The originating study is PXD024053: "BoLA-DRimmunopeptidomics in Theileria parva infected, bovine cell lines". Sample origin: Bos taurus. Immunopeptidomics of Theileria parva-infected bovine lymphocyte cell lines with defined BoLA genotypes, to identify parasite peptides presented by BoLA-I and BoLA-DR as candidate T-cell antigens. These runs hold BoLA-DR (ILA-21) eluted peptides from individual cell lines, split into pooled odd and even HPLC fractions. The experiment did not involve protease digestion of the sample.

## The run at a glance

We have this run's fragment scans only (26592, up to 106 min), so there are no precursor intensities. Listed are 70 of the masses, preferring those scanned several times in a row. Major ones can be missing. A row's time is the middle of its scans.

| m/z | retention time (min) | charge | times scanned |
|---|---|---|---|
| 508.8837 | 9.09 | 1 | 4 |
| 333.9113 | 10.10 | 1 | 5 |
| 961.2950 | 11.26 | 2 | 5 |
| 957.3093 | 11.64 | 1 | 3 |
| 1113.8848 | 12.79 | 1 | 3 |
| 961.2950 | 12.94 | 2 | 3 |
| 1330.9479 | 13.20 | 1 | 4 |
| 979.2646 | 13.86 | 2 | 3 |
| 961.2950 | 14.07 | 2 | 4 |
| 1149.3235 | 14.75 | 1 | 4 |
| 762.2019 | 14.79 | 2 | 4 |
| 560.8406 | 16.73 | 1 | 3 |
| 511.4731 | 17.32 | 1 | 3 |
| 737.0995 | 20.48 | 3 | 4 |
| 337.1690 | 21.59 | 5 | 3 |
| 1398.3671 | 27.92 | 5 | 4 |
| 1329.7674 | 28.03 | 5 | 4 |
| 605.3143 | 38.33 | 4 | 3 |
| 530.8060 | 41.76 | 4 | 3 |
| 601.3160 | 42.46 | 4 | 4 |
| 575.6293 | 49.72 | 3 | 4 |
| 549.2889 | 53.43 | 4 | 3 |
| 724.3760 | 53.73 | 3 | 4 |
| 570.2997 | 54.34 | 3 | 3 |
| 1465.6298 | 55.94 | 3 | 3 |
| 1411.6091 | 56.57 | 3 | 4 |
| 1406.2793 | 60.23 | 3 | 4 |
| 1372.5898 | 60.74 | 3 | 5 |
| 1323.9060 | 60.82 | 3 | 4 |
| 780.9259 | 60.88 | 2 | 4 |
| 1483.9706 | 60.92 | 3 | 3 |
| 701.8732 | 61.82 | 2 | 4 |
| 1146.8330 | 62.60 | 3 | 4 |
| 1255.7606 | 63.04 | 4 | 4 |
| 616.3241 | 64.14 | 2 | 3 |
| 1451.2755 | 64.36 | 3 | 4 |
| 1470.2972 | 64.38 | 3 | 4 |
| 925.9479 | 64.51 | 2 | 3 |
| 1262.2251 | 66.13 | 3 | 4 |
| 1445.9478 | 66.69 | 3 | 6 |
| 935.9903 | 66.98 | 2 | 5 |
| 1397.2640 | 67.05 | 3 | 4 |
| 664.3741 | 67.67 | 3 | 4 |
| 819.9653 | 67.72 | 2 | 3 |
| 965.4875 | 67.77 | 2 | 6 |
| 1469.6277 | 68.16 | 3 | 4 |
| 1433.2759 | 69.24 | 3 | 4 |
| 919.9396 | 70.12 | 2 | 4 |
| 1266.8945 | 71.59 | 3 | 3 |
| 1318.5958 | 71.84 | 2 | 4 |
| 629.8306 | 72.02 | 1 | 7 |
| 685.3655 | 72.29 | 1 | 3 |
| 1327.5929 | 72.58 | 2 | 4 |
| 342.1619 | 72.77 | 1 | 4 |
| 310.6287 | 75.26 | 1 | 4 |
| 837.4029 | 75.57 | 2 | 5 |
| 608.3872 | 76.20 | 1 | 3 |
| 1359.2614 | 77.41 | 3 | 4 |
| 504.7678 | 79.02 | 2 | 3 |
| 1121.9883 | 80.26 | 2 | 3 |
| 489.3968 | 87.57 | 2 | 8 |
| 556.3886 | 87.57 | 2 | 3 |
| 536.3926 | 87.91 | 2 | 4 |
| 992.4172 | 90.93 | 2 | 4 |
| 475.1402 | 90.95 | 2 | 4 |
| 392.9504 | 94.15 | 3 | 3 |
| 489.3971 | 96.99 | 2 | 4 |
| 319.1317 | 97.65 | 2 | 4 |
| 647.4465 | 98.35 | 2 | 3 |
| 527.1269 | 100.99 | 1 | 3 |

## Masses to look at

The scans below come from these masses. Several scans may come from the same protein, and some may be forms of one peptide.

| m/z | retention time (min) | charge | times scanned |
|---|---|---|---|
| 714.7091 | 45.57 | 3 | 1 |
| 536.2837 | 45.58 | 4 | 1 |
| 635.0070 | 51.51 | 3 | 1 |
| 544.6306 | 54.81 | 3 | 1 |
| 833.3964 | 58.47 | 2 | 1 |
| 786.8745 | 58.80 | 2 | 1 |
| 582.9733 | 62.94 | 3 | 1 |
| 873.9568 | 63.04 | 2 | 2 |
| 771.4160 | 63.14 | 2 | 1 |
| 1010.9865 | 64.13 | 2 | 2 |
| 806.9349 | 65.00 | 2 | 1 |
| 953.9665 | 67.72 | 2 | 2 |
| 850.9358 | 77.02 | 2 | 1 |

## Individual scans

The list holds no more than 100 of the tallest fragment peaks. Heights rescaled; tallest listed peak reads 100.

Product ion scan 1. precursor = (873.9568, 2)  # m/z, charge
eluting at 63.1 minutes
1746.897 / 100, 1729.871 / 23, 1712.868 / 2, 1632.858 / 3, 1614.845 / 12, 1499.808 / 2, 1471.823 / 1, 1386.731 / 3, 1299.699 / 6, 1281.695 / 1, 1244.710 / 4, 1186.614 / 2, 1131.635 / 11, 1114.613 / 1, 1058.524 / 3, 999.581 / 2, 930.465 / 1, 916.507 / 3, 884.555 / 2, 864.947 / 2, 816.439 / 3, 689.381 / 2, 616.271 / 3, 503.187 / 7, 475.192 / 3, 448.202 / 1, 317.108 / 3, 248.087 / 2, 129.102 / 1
Possible peptides:
* DSNWISKVQKLSLDN - near certain, 99%
Fragment assignments: {"248.087": "y2", "448.202": "y4", "689.381": "y6", "916.507": "y8", "1131.635": "y10", "1244.710": "y11", "816.439": "y14^2+", "317.108": "b3", "503.187": "b4", "616.271": "b5", "930.465": "b8", "1058.524": "b9", "1186.614": "b10", "1299.699": "b11", "1386.731": "b12", "1499.808": "b13", "1614.845": "b14", "1114.613": "y10-NH3", "1281.695": "b11-H2O", "475.192": "a4", "1471.823": "a13", "864.947": "precursor-H2O^2+", "1746.897": "precursor"}

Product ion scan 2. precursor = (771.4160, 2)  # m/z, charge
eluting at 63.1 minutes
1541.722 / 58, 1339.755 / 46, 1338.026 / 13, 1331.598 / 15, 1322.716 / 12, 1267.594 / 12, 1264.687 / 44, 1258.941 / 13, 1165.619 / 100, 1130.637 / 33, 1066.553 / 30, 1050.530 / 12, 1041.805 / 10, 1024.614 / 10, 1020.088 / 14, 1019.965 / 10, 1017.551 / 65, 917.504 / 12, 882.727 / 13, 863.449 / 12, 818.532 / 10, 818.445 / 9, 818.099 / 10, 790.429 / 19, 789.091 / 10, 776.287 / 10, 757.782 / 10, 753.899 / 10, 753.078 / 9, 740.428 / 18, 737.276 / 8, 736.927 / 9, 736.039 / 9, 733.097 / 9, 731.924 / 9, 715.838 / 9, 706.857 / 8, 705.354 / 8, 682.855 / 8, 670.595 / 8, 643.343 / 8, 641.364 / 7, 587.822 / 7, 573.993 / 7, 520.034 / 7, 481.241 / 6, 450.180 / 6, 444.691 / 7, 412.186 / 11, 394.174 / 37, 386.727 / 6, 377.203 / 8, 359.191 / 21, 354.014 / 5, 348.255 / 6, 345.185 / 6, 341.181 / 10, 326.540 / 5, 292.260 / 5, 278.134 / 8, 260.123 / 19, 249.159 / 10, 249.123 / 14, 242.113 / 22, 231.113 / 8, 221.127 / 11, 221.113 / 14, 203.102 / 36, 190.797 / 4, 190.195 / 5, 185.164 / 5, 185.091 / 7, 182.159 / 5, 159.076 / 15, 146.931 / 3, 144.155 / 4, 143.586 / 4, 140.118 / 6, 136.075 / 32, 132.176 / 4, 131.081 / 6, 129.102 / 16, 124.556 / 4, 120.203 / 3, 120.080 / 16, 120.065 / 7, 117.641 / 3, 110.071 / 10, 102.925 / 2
Possible peptides:
* FTYINLDKAVVGTT - near certain, 99%
Fragment assignments: {"120.065": "y1", "221.113": "y2", "278.134": "y3", "377.203": "y4", "790.429": "y8", "1017.551": "y10", "1130.637": "y11", "249.123": "b2", "412.186": "b3", "1066.553": "b9", "1165.619": "b10", "1264.687": "b11", "203.102": "y2-H2O", "260.123": "y3-H2O", "359.191": "y4-H2O", "231.113": "b2-H2O", "394.174": "b3-H2O", "221.127": "a2", "131.081": "int(GT-CO)", "159.076": "int(GT)", "120.080": "immonium F", "136.075": "immonium Y"}

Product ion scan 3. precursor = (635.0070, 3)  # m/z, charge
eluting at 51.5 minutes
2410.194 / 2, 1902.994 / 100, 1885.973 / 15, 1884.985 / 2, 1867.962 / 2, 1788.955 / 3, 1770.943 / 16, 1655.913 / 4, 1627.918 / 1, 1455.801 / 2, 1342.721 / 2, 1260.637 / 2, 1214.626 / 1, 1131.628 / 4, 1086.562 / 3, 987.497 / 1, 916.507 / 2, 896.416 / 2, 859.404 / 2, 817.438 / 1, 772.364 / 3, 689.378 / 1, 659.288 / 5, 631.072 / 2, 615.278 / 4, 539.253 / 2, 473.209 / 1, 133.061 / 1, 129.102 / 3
Against scan 1, the neutral mass is about 156.10 Da heavier. The peaks in common include scan 1's y6, y8 and y10. Shifted by that mass: that scan's b3 to 473.209 (b4 here), b4 to 659.288 (b5 here), b5 to 772.364 (b6 here), b8 to 1086.562 (b9 here), b9 to 1214.626 (b10 here).
Possible peptides:
* RDSNWISKVQKLSLDN - near certain, 99%
Fragment assignments: {"133.061": "y1", "689.378": "y6", "817.438": "y7", "916.507": "y8", "1131.628": "y10", "473.209": "b4", "659.288": "b5", "772.364": "b6", "859.404": "b7", "987.497": "b8", "1086.562": "b9", "1214.626": "b10", "1342.721": "b11", "1455.801": "b12", "1655.913": "b14", "1770.943": "b15", "1627.918": "a14", "1902.994": "precursor"}

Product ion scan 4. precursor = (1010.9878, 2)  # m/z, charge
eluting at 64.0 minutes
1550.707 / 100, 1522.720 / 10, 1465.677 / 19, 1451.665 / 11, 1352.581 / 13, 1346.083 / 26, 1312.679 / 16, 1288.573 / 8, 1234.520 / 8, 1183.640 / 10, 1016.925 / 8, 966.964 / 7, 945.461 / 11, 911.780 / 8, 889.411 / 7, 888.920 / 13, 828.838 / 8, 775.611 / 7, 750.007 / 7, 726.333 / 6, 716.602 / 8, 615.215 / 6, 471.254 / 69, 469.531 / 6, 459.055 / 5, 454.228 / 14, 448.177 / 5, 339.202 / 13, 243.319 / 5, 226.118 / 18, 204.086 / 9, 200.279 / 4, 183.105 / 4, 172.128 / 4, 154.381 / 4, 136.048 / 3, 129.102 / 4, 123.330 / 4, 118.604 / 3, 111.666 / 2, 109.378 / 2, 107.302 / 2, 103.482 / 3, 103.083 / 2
Possible peptides:
* TPMDTYETLNREVPQLN - very likely, 90%
Fragment assignments: {"471.254": "y4", "1183.640": "y10", "1312.679": "y11", "726.333": "b12^2+", "1550.707": "b13", "454.228": "y4-NH3", "1522.720": "a13", "226.118": "int(PQ)", "339.202": "int(PQL)"}

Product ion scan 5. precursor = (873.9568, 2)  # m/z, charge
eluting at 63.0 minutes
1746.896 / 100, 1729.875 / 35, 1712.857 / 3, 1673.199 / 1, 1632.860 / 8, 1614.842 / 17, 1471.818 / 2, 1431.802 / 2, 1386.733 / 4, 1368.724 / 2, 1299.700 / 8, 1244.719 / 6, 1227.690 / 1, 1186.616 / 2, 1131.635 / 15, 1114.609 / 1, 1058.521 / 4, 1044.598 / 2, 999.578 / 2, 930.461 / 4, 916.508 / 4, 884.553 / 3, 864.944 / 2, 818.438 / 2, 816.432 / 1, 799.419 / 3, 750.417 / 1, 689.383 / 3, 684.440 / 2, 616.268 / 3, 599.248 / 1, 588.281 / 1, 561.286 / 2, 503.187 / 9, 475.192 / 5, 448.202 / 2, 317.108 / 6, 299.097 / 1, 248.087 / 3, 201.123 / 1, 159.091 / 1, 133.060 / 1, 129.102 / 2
The same precursor as scan 1 and at about the same time. Shared peaks include that scan's b14, y2, y4, y6, y8, y10, y11 and y14^2+.
Possible peptides:
* DSNWISKVQKLSLDN - near certain, 99%
Fragment assignments: {"133.060": "y1", "248.087": "y2", "448.202": "y4", "561.286": "y5", "689.383": "y6", "916.508": "y8", "1044.598": "y9", "1131.635": "y10", "1244.719": "y11", "816.432": "y14^2+", "317.108": "b3", "503.187": "b4", "616.268": "b5", "930.461": "b8", "1058.521": "b9", "1186.616": "b10", "1299.700": "b11", "1386.733": "b12", "750.417": "b13^2+", "1614.842": "b14", "1114.609": "y10-NH3", "1227.690": "y11-NH3", "299.097": "b3-H2O", "599.248": "b5-NH3", "1368.724": "b12-H2O", "475.192": "a4", "864.944": "precursor-H2O^2+", "1746.896": "precursor", "159.091": "immonium W"}

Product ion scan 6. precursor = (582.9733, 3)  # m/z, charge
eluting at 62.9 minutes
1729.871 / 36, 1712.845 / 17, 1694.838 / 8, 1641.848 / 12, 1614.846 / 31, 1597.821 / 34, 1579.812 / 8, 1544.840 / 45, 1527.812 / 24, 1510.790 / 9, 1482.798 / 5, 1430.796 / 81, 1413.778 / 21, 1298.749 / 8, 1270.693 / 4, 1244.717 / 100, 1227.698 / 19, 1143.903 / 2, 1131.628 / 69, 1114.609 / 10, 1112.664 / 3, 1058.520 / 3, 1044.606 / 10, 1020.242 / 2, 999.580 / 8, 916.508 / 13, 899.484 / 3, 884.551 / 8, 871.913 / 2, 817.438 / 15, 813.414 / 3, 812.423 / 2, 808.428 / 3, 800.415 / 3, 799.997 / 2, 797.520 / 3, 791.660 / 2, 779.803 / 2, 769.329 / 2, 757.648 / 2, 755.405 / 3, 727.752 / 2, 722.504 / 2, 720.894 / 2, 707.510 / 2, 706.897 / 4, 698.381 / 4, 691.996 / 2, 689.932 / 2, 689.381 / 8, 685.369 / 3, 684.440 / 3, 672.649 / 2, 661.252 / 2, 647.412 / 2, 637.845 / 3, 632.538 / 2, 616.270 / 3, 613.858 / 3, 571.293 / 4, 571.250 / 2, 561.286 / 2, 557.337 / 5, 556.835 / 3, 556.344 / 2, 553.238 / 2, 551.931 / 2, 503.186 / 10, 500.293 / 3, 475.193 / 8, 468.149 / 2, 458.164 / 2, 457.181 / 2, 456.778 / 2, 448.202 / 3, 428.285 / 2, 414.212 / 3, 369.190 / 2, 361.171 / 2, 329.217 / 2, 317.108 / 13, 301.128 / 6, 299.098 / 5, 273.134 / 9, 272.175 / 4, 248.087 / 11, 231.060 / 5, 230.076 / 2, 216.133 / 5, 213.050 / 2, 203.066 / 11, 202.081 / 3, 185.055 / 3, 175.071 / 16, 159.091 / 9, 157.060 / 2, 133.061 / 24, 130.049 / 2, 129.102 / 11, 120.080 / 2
Same neutral mass as scan 1, at another charge and at about the same time. The peaks in common include that scan's b9, b14, y2, y4, y6, y8, y10 and y11.
Possible peptides:
* DSNWISKVQKLSLDN - near certain, 99%
Fragment assignments: {"133.061": "y1", "248.087": "y2", "361.171": "y3", "448.202": "y4", "561.286": "y5", "689.381": "y6", "817.438": "y7", "916.508": "y8", "1044.606": "y9", "1131.628": "y10", "1244.717": "y11", "1430.796": "y12", "1544.840": "y13", "203.066": "b2", "317.108": "b3", "503.186": "b4", "616.270": "b5", "1058.520": "b9", "1614.846": "b14", "230.076": "y2-H2O", "231.060": "y2-NH3", "800.415": "y7-NH3", "899.484": "y8-NH3", "1114.609": "y10-NH3", "1227.698": "y11-NH3", "613.858": "y11-H2O^2+", "1413.778": "y12-NH3", "706.897": "y12-H2O^2+", "1527.812": "y13-NH3", "185.055": "b2-H2O", "299.098": "b3-H2O", "1482.798": "b13-NH3", "1597.821": "b14-NH3", "175.071": "a2", "475.193": "a4", "202.081": "int(SN)", "216.133": "int(SK)", "273.134": "int(NW-CO)", "301.128": "int(NW)", "329.217": "int(ISK)", "414.212": "int(NWI)", "428.285": "int(ISKV)", "159.091": "immonium W"}

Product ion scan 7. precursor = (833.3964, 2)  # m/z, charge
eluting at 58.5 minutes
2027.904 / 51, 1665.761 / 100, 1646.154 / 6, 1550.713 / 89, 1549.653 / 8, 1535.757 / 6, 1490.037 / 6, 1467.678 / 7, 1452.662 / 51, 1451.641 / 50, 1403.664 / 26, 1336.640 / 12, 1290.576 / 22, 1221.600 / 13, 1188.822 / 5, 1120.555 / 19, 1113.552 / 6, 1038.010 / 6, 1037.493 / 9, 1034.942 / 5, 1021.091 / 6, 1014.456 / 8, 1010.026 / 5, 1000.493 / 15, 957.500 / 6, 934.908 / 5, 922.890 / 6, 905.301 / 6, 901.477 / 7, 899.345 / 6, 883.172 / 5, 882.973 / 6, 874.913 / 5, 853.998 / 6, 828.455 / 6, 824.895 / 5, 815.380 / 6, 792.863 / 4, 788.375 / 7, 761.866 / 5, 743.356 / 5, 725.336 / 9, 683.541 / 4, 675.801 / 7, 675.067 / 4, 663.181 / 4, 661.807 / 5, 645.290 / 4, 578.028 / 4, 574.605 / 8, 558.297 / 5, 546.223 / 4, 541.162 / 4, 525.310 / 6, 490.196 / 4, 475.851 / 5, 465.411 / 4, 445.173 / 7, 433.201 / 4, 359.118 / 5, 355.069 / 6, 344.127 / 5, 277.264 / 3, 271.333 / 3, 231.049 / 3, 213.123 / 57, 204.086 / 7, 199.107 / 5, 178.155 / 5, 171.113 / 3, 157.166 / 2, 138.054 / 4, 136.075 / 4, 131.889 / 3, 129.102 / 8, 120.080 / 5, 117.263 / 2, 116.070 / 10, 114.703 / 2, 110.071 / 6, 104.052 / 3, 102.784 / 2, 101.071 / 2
Relative to scan 4, the neutral mass is about 355.18 Da lighter. Shared peaks include that scan's b13. Shifted by that mass: that scan's y4 to 116.070 (y1 here), y10 to 828.455 (y7 here), y11 to 957.500 (y8 here).
Possible peptides:
* TPMDTYETLNREVP - near certain, 99%
Fragment assignments: {"116.070": "y1", "828.455": "y7", "957.500": "y8", "1120.555": "y9", "1221.600": "y10", "1336.640": "y11", "1467.678": "y12", "199.107": "b2", "445.173": "b4", "546.223": "b5", "661.807": "b11^2+", "1451.641": "b12", "1550.713": "b13", "725.336": "y12-H2O^2+", "171.113": "a2", "344.127": "int(PMD)", "104.052": "immonium M", "136.075": "immonium Y"}

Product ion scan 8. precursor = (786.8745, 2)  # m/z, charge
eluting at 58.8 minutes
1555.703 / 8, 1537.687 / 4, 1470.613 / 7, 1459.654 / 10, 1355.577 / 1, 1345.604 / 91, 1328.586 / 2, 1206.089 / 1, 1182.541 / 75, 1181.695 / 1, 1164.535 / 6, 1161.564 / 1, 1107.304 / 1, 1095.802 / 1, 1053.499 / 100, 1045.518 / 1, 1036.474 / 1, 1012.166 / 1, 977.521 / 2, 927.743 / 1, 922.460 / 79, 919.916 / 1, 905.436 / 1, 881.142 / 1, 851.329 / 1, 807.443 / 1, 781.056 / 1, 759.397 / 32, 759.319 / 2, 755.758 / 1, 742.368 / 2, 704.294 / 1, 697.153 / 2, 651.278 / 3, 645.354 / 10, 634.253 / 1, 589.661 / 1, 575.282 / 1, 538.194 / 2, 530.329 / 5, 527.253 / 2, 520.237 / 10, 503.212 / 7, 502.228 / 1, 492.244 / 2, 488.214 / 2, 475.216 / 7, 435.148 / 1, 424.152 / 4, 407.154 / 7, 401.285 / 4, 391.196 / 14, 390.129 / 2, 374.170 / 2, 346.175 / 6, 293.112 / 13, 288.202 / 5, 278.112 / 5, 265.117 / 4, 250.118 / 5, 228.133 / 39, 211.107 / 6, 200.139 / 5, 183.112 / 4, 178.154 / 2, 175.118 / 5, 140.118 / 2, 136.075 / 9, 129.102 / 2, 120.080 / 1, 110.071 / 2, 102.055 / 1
Possible peptides:
* LNYEMYNDEILR - near certain, 99%
Fragment assignments: {"175.118": "y1", "288.202": "y2", "401.285": "y3", "530.329": "y4", "645.354": "y5", "759.397": "y6", "922.460": "y7", "1053.499": "y8", "527.253": "y8^2+", "1182.541": "y9", "1345.604": "y10", "1459.654": "y11", "228.133": "b2", "391.196": "b3", "520.237": "b4", "651.278": "b5", "742.368": "y6-NH3", "905.436": "y7-NH3", "1036.474": "y8-NH3", "1164.535": "y9-H2O", "1328.586": "y10-NH3", "211.107": "b2-NH3", "374.170": "b3-NH3", "502.228": "b4-H2O", "503.212": "b4-NH3", "634.253": "b5-NH3", "200.139": "a2", "492.244": "a4", "250.118": "int(NY-CO)", "265.117": "int(YE-CO)", "278.112": "int(NY)", "293.112": "int(YE)", "407.154": "int(NYE)", "424.152": "int(YEM)", "538.194": "int(NYEM)", "102.055": "immonium E", "136.075": "immonium Y"}

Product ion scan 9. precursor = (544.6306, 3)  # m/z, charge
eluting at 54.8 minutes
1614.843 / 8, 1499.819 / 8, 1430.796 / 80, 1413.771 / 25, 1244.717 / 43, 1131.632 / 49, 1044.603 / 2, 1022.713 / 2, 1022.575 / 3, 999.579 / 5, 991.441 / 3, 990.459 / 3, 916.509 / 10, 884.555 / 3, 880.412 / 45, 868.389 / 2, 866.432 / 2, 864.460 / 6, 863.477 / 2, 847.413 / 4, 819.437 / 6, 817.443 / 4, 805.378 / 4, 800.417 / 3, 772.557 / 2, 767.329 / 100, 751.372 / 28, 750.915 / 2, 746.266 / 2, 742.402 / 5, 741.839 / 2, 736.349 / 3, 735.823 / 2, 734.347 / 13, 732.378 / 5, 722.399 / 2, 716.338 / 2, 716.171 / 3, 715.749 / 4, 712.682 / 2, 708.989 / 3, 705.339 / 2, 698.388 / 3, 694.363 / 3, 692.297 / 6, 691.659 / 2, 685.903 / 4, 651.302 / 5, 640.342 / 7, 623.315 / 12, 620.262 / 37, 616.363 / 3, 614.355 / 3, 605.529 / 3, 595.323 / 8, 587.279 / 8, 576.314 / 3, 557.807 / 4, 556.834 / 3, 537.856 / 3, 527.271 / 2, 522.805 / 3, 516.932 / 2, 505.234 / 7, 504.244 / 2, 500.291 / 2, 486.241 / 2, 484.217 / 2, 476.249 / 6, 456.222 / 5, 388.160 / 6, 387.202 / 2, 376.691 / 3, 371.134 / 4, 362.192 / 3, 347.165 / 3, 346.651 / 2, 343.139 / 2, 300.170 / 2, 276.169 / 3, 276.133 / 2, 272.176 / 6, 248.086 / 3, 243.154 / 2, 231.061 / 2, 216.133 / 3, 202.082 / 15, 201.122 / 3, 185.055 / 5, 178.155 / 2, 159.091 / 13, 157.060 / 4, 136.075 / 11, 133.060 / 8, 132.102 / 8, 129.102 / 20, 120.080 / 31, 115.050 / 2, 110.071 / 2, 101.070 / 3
Compared with scan 6, this peptide measures about 115.03 Da lighter. Shared peaks include scan 6's y1, y2, y7, y8, y9, y10, y11 and y12. Moved by the same mass: that scan's b3 to 202.082 (b2 here), b4 to 388.160 (b3 here), b14 to 1499.819 (b13 here).
Possible peptides:
* SNWISKVQKLSLDN - near certain, 99%
Fragment assignments: {"133.060": "y1", "248.086": "y2", "817.443": "y7", "916.509": "y8", "1044.603": "y9", "522.805": "y9^2+", "1131.632": "y10", "1244.717": "y11", "1430.796": "y12", "202.082": "b2", "388.160": "b3", "1499.819": "b13", "115.050": "y1-H2O", "231.061": "y2-NH3", "800.417": "y7-NH3", "557.807": "y10-NH3^2+", "614.355": "y11-NH3^2+", "1413.771": "y12-NH3", "185.055": "b2-NH3", "371.134": "b3-NH3", "484.217": "b4-NH3", "387.202": "int(WIS)", "101.070": "immonium Q", "159.091": "immonium W"}
Apparently also in the isolation window: FKEAFQLFDRTGDG (3+), giving b2 276.169, b4 476.249, y5 505.234, y6 620.262, b5 623.315, b6 751.372, y7 767.329, b7 864.460, y8 880.412

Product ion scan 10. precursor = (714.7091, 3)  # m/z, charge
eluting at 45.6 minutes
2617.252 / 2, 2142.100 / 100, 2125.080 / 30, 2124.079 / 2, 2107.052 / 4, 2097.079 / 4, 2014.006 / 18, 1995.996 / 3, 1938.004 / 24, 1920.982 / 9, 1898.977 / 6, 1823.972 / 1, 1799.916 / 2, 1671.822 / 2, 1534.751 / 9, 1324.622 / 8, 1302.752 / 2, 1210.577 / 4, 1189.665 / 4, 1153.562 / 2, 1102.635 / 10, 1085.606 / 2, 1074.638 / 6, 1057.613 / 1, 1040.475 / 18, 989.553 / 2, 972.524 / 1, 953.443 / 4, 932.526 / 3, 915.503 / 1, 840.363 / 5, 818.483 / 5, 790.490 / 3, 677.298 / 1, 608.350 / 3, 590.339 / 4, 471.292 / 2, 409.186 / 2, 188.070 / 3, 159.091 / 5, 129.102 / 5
Possible peptides:
* KDVKHPLNGLSLYRDSNW - near certain, 99%
Fragment assignments: {"677.298": "y5", "840.363": "y6", "953.443": "y7", "1040.475": "y8", "1153.562": "y9", "1210.577": "y10", "1324.622": "y11", "1534.751": "y13", "1671.822": "y14", "1799.916": "y15", "1898.977": "y16", "2014.006": "y17", "471.292": "b4", "608.350": "b5", "818.483": "b7", "932.526": "b8", "989.553": "b9", "1102.635": "b10", "1189.665": "b11", "1302.752": "b12", "1823.972": "b16", "1938.004": "b17", "1995.996": "y17-H2O", "590.339": "b5-H2O", "915.503": "b8-NH3", "972.524": "b9-NH3", "1085.606": "b10-NH3", "1920.982": "b17-NH3", "790.490": "a7", "1074.638": "a10", "2142.100": "precursor", "159.091": "immonium W"}

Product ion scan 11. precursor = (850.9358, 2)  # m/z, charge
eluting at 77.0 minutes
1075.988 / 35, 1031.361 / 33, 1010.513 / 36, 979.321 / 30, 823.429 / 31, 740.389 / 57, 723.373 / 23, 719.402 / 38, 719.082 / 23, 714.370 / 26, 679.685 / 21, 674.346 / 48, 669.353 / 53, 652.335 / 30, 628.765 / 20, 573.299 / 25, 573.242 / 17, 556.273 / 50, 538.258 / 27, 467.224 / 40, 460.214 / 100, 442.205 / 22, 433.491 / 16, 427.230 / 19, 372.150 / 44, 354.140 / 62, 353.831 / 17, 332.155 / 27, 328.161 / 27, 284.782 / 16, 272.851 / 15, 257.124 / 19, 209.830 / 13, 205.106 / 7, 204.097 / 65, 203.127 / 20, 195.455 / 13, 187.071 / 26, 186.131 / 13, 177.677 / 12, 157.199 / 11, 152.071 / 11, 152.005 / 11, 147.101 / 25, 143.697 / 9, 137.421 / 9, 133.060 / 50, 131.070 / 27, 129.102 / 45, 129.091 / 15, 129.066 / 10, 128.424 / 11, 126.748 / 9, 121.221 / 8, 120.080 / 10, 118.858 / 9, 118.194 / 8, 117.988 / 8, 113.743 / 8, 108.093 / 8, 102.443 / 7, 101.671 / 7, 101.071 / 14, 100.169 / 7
Possible peptides:
* ENQLALATWTIQGAAN - near certain, 99%
Fragment assignments: {"133.060": "y1", "204.097": "y2", "332.155": "y4", "460.214": "y5", "573.299": "y6", "674.346": "y7", "372.150": "b3", "556.273": "b5", "669.353": "b6", "740.389": "b7", "187.071": "y2-NH3", "257.124": "y3-H2O", "354.140": "b3-H2O", "467.224": "b4-H2O", "538.258": "b5-H2O", "652.335": "b6-NH3", "723.373": "b7-NH3", "823.429": "b8-H2O", "129.066": "int(GA)", "328.161": "int(QGAA)", "427.230": "int(NQLA)", "101.071": "immonium Q"}

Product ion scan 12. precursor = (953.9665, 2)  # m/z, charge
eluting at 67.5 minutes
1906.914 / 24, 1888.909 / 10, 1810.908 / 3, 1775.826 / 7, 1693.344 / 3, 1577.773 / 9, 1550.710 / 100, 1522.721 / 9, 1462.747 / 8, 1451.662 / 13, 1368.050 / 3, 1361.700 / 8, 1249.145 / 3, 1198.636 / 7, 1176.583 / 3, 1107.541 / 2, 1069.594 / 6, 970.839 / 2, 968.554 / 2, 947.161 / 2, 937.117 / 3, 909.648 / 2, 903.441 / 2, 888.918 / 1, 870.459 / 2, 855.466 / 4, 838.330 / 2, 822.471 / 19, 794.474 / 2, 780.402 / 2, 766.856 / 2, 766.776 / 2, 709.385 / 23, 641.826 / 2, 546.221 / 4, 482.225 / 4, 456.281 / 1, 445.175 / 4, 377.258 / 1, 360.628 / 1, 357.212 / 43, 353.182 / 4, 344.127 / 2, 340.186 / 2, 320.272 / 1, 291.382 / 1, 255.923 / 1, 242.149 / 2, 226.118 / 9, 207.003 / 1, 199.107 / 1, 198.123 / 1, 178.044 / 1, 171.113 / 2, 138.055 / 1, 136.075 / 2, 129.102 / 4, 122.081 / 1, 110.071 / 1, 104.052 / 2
Relative to scan 4, the neutral mass is about 114.04 Da lighter. Recurring here: that scan's b13. Moved by the same mass: scan 4's y4 to 357.212 (y3 here), y10 to 1069.594 (y9 here), y11 to 1198.636 (y10 here).
Possible peptides:
* TPMDTYETLNREVPQL - near certain, 99%
Fragment assignments: {"357.212": "y3", "456.281": "y4", "855.466": "y7", "968.554": "y8", "1069.594": "y9", "1198.636": "y10", "1361.700": "y11", "1462.747": "y12", "1577.773": "y13", "903.441": "y15^2+", "199.107": "b2", "445.175": "b4", "546.221": "b5", "838.330": "b7", "1451.662": "b12", "1550.710": "b13", "1775.826": "b15", "242.149": "y2-H2O", "340.186": "y3-NH3", "766.856": "b13-H2O^2+", "171.113": "a2", "1522.721": "a13", "1906.914": "precursor", "198.123": "int(PQ-CO)", "226.118": "int(PQ)", "344.127": "int(PMD)", "104.052": "immonium M", "136.075": "immonium Y"}

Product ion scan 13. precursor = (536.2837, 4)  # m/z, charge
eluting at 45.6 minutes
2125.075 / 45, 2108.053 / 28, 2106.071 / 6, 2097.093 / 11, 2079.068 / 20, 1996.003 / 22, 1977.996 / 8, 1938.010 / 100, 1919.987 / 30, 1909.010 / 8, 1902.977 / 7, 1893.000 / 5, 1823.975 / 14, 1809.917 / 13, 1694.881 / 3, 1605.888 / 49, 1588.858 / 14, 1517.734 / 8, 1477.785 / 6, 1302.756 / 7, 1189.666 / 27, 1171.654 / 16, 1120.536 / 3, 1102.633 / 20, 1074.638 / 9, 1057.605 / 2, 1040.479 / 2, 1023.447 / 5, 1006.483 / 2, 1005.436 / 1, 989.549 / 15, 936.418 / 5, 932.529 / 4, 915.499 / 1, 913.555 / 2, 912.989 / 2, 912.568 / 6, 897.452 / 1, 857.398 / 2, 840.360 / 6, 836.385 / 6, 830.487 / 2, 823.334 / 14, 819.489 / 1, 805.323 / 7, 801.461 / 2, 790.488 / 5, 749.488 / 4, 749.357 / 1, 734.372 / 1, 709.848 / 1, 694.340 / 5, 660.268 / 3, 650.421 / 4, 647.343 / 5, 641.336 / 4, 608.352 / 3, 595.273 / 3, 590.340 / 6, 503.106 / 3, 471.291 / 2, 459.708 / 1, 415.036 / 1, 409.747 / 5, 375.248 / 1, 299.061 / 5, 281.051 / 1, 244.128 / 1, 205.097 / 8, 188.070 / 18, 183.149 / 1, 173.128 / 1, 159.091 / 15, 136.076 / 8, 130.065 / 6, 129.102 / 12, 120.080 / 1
Same neutral mass as scan 10, at another charge and at about the same time. The peaks in common include scan 10's b9, b10, b11, b12, b16, b17, y6 and y8.
Possible peptides:
* KDVKHPLNGLSLYRDSNW - near certain, 99%
Fragment assignments: {"205.097": "y1", "840.360": "y6", "1040.479": "y8", "244.128": "b2", "471.291": "b4", "608.352": "b5", "409.747": "b7^2+", "932.529": "b8", "989.549": "b9", "1102.633": "b10", "1189.666": "b11", "1302.756": "b12", "1823.975": "b16", "1938.010": "b17", "660.268": "y5-NH3", "823.334": "y6-NH3", "936.418": "y7-NH3", "1023.447": "y8-NH3", "1517.734": "y13-NH3", "1996.003": "y17-H2O", "590.340": "b5-H2O", "801.461": "b7-NH3", "915.499": "b8-NH3", "1171.654": "b11-H2O", "1919.987": "b17-H2O", "1074.638": "a10", "136.076": "immonium Y", "159.091": "immonium W"}
Apparently also in the isolation window: KESYSVYVYKVLK (3+), giving b5 595.273, y5 650.421, b6 694.340, y6 749.488, b7 857.398, y12 1477.785

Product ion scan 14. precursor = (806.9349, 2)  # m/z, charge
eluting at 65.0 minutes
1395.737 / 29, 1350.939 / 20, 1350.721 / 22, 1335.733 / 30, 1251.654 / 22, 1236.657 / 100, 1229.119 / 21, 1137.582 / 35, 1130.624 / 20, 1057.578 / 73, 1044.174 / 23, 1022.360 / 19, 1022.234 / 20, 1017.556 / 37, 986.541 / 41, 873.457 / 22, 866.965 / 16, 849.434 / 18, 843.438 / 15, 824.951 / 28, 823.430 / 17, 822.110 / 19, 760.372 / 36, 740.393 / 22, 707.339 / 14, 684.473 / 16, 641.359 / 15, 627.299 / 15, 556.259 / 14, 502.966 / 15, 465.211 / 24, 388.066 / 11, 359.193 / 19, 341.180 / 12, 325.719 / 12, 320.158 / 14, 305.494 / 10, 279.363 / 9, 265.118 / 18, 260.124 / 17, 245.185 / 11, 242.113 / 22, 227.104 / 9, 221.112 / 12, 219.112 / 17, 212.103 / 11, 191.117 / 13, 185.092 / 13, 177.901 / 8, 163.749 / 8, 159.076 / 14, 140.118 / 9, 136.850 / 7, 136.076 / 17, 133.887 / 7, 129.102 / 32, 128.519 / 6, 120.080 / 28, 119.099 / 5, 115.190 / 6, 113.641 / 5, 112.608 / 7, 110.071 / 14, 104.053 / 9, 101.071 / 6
Relative to scan 2, this peptide measures about 71.04 Da heavier. Recurring here: that scan's y2, y10 and y11. Shifted by that mass: scan 2's b2 to 320.158 (b3 here), b9 to 1137.582 (b10 here), b10 to 1236.657 (b11 here), b11 to 1335.733 (b12 here).
Possible peptides:
* AFTYINLDKAVVGTT - near certain, 99%
Fragment assignments: {"221.112": "y2", "1017.556": "y10", "1130.624": "y11", "219.112": "b2", "320.158": "b3", "823.430": "b7", "1137.582": "b10", "1236.657": "b11", "1335.733": "b12", "260.124": "y3-H2O", "359.193": "y4-H2O", "465.211": "b4-H2O", "191.117": "a2", "120.080": "immonium F", "136.076": "immonium Y"}
Apparently also in the isolation window: SPEEIALLPRTSWN (2+), giving b2 185.092, b5 556.259, b6 627.299, y6 760.372, y7 873.457, y8 986.541, y9 1057.578

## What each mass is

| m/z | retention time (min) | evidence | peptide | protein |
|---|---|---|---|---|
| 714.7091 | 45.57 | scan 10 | KDVKHPLNGLSLYRDSNW | TFRC |
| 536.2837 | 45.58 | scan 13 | KDVKHPLNGLSLYRDSNW | TFRC |
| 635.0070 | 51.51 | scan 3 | RDSNWISKVQKLSLDN | TFRC |
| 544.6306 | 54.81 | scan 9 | SNWISKVQKLSLDN | TFRC |
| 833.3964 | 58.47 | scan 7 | TPMDTYETLNREVP | TFRC |
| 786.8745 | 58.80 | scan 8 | LNYEMYNDEILR | TFRC |
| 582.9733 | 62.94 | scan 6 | DSNWISKVQKLSLDN | TFRC |
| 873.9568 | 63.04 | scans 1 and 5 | DSNWISKVQKLSLDN | TFRC |
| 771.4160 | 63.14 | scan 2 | FTYINLDKAVVGTT | TFRC |
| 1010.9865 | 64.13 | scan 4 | TPMDTYETLNREVPQLN | TFRC |
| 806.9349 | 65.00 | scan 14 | AFTYINLDKAVVGTT | TFRC |
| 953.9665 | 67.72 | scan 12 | TPMDTYETLNREVPQL | TFRC |
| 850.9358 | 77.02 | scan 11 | ENQLALATWTIQGAAN | TFRC |

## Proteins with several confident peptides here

- Scans 1, 2, 3, 4, 5, 6, 7, 8, 9, 10, 11, 12, 13 and 14: 11 peptides of Transferrin receptor protein 1 (TFRC, A0AAA9U1C1). These scans cover residues 524-538, 557-585, 614-630, 655-666 and 778-793 of its 806 residues.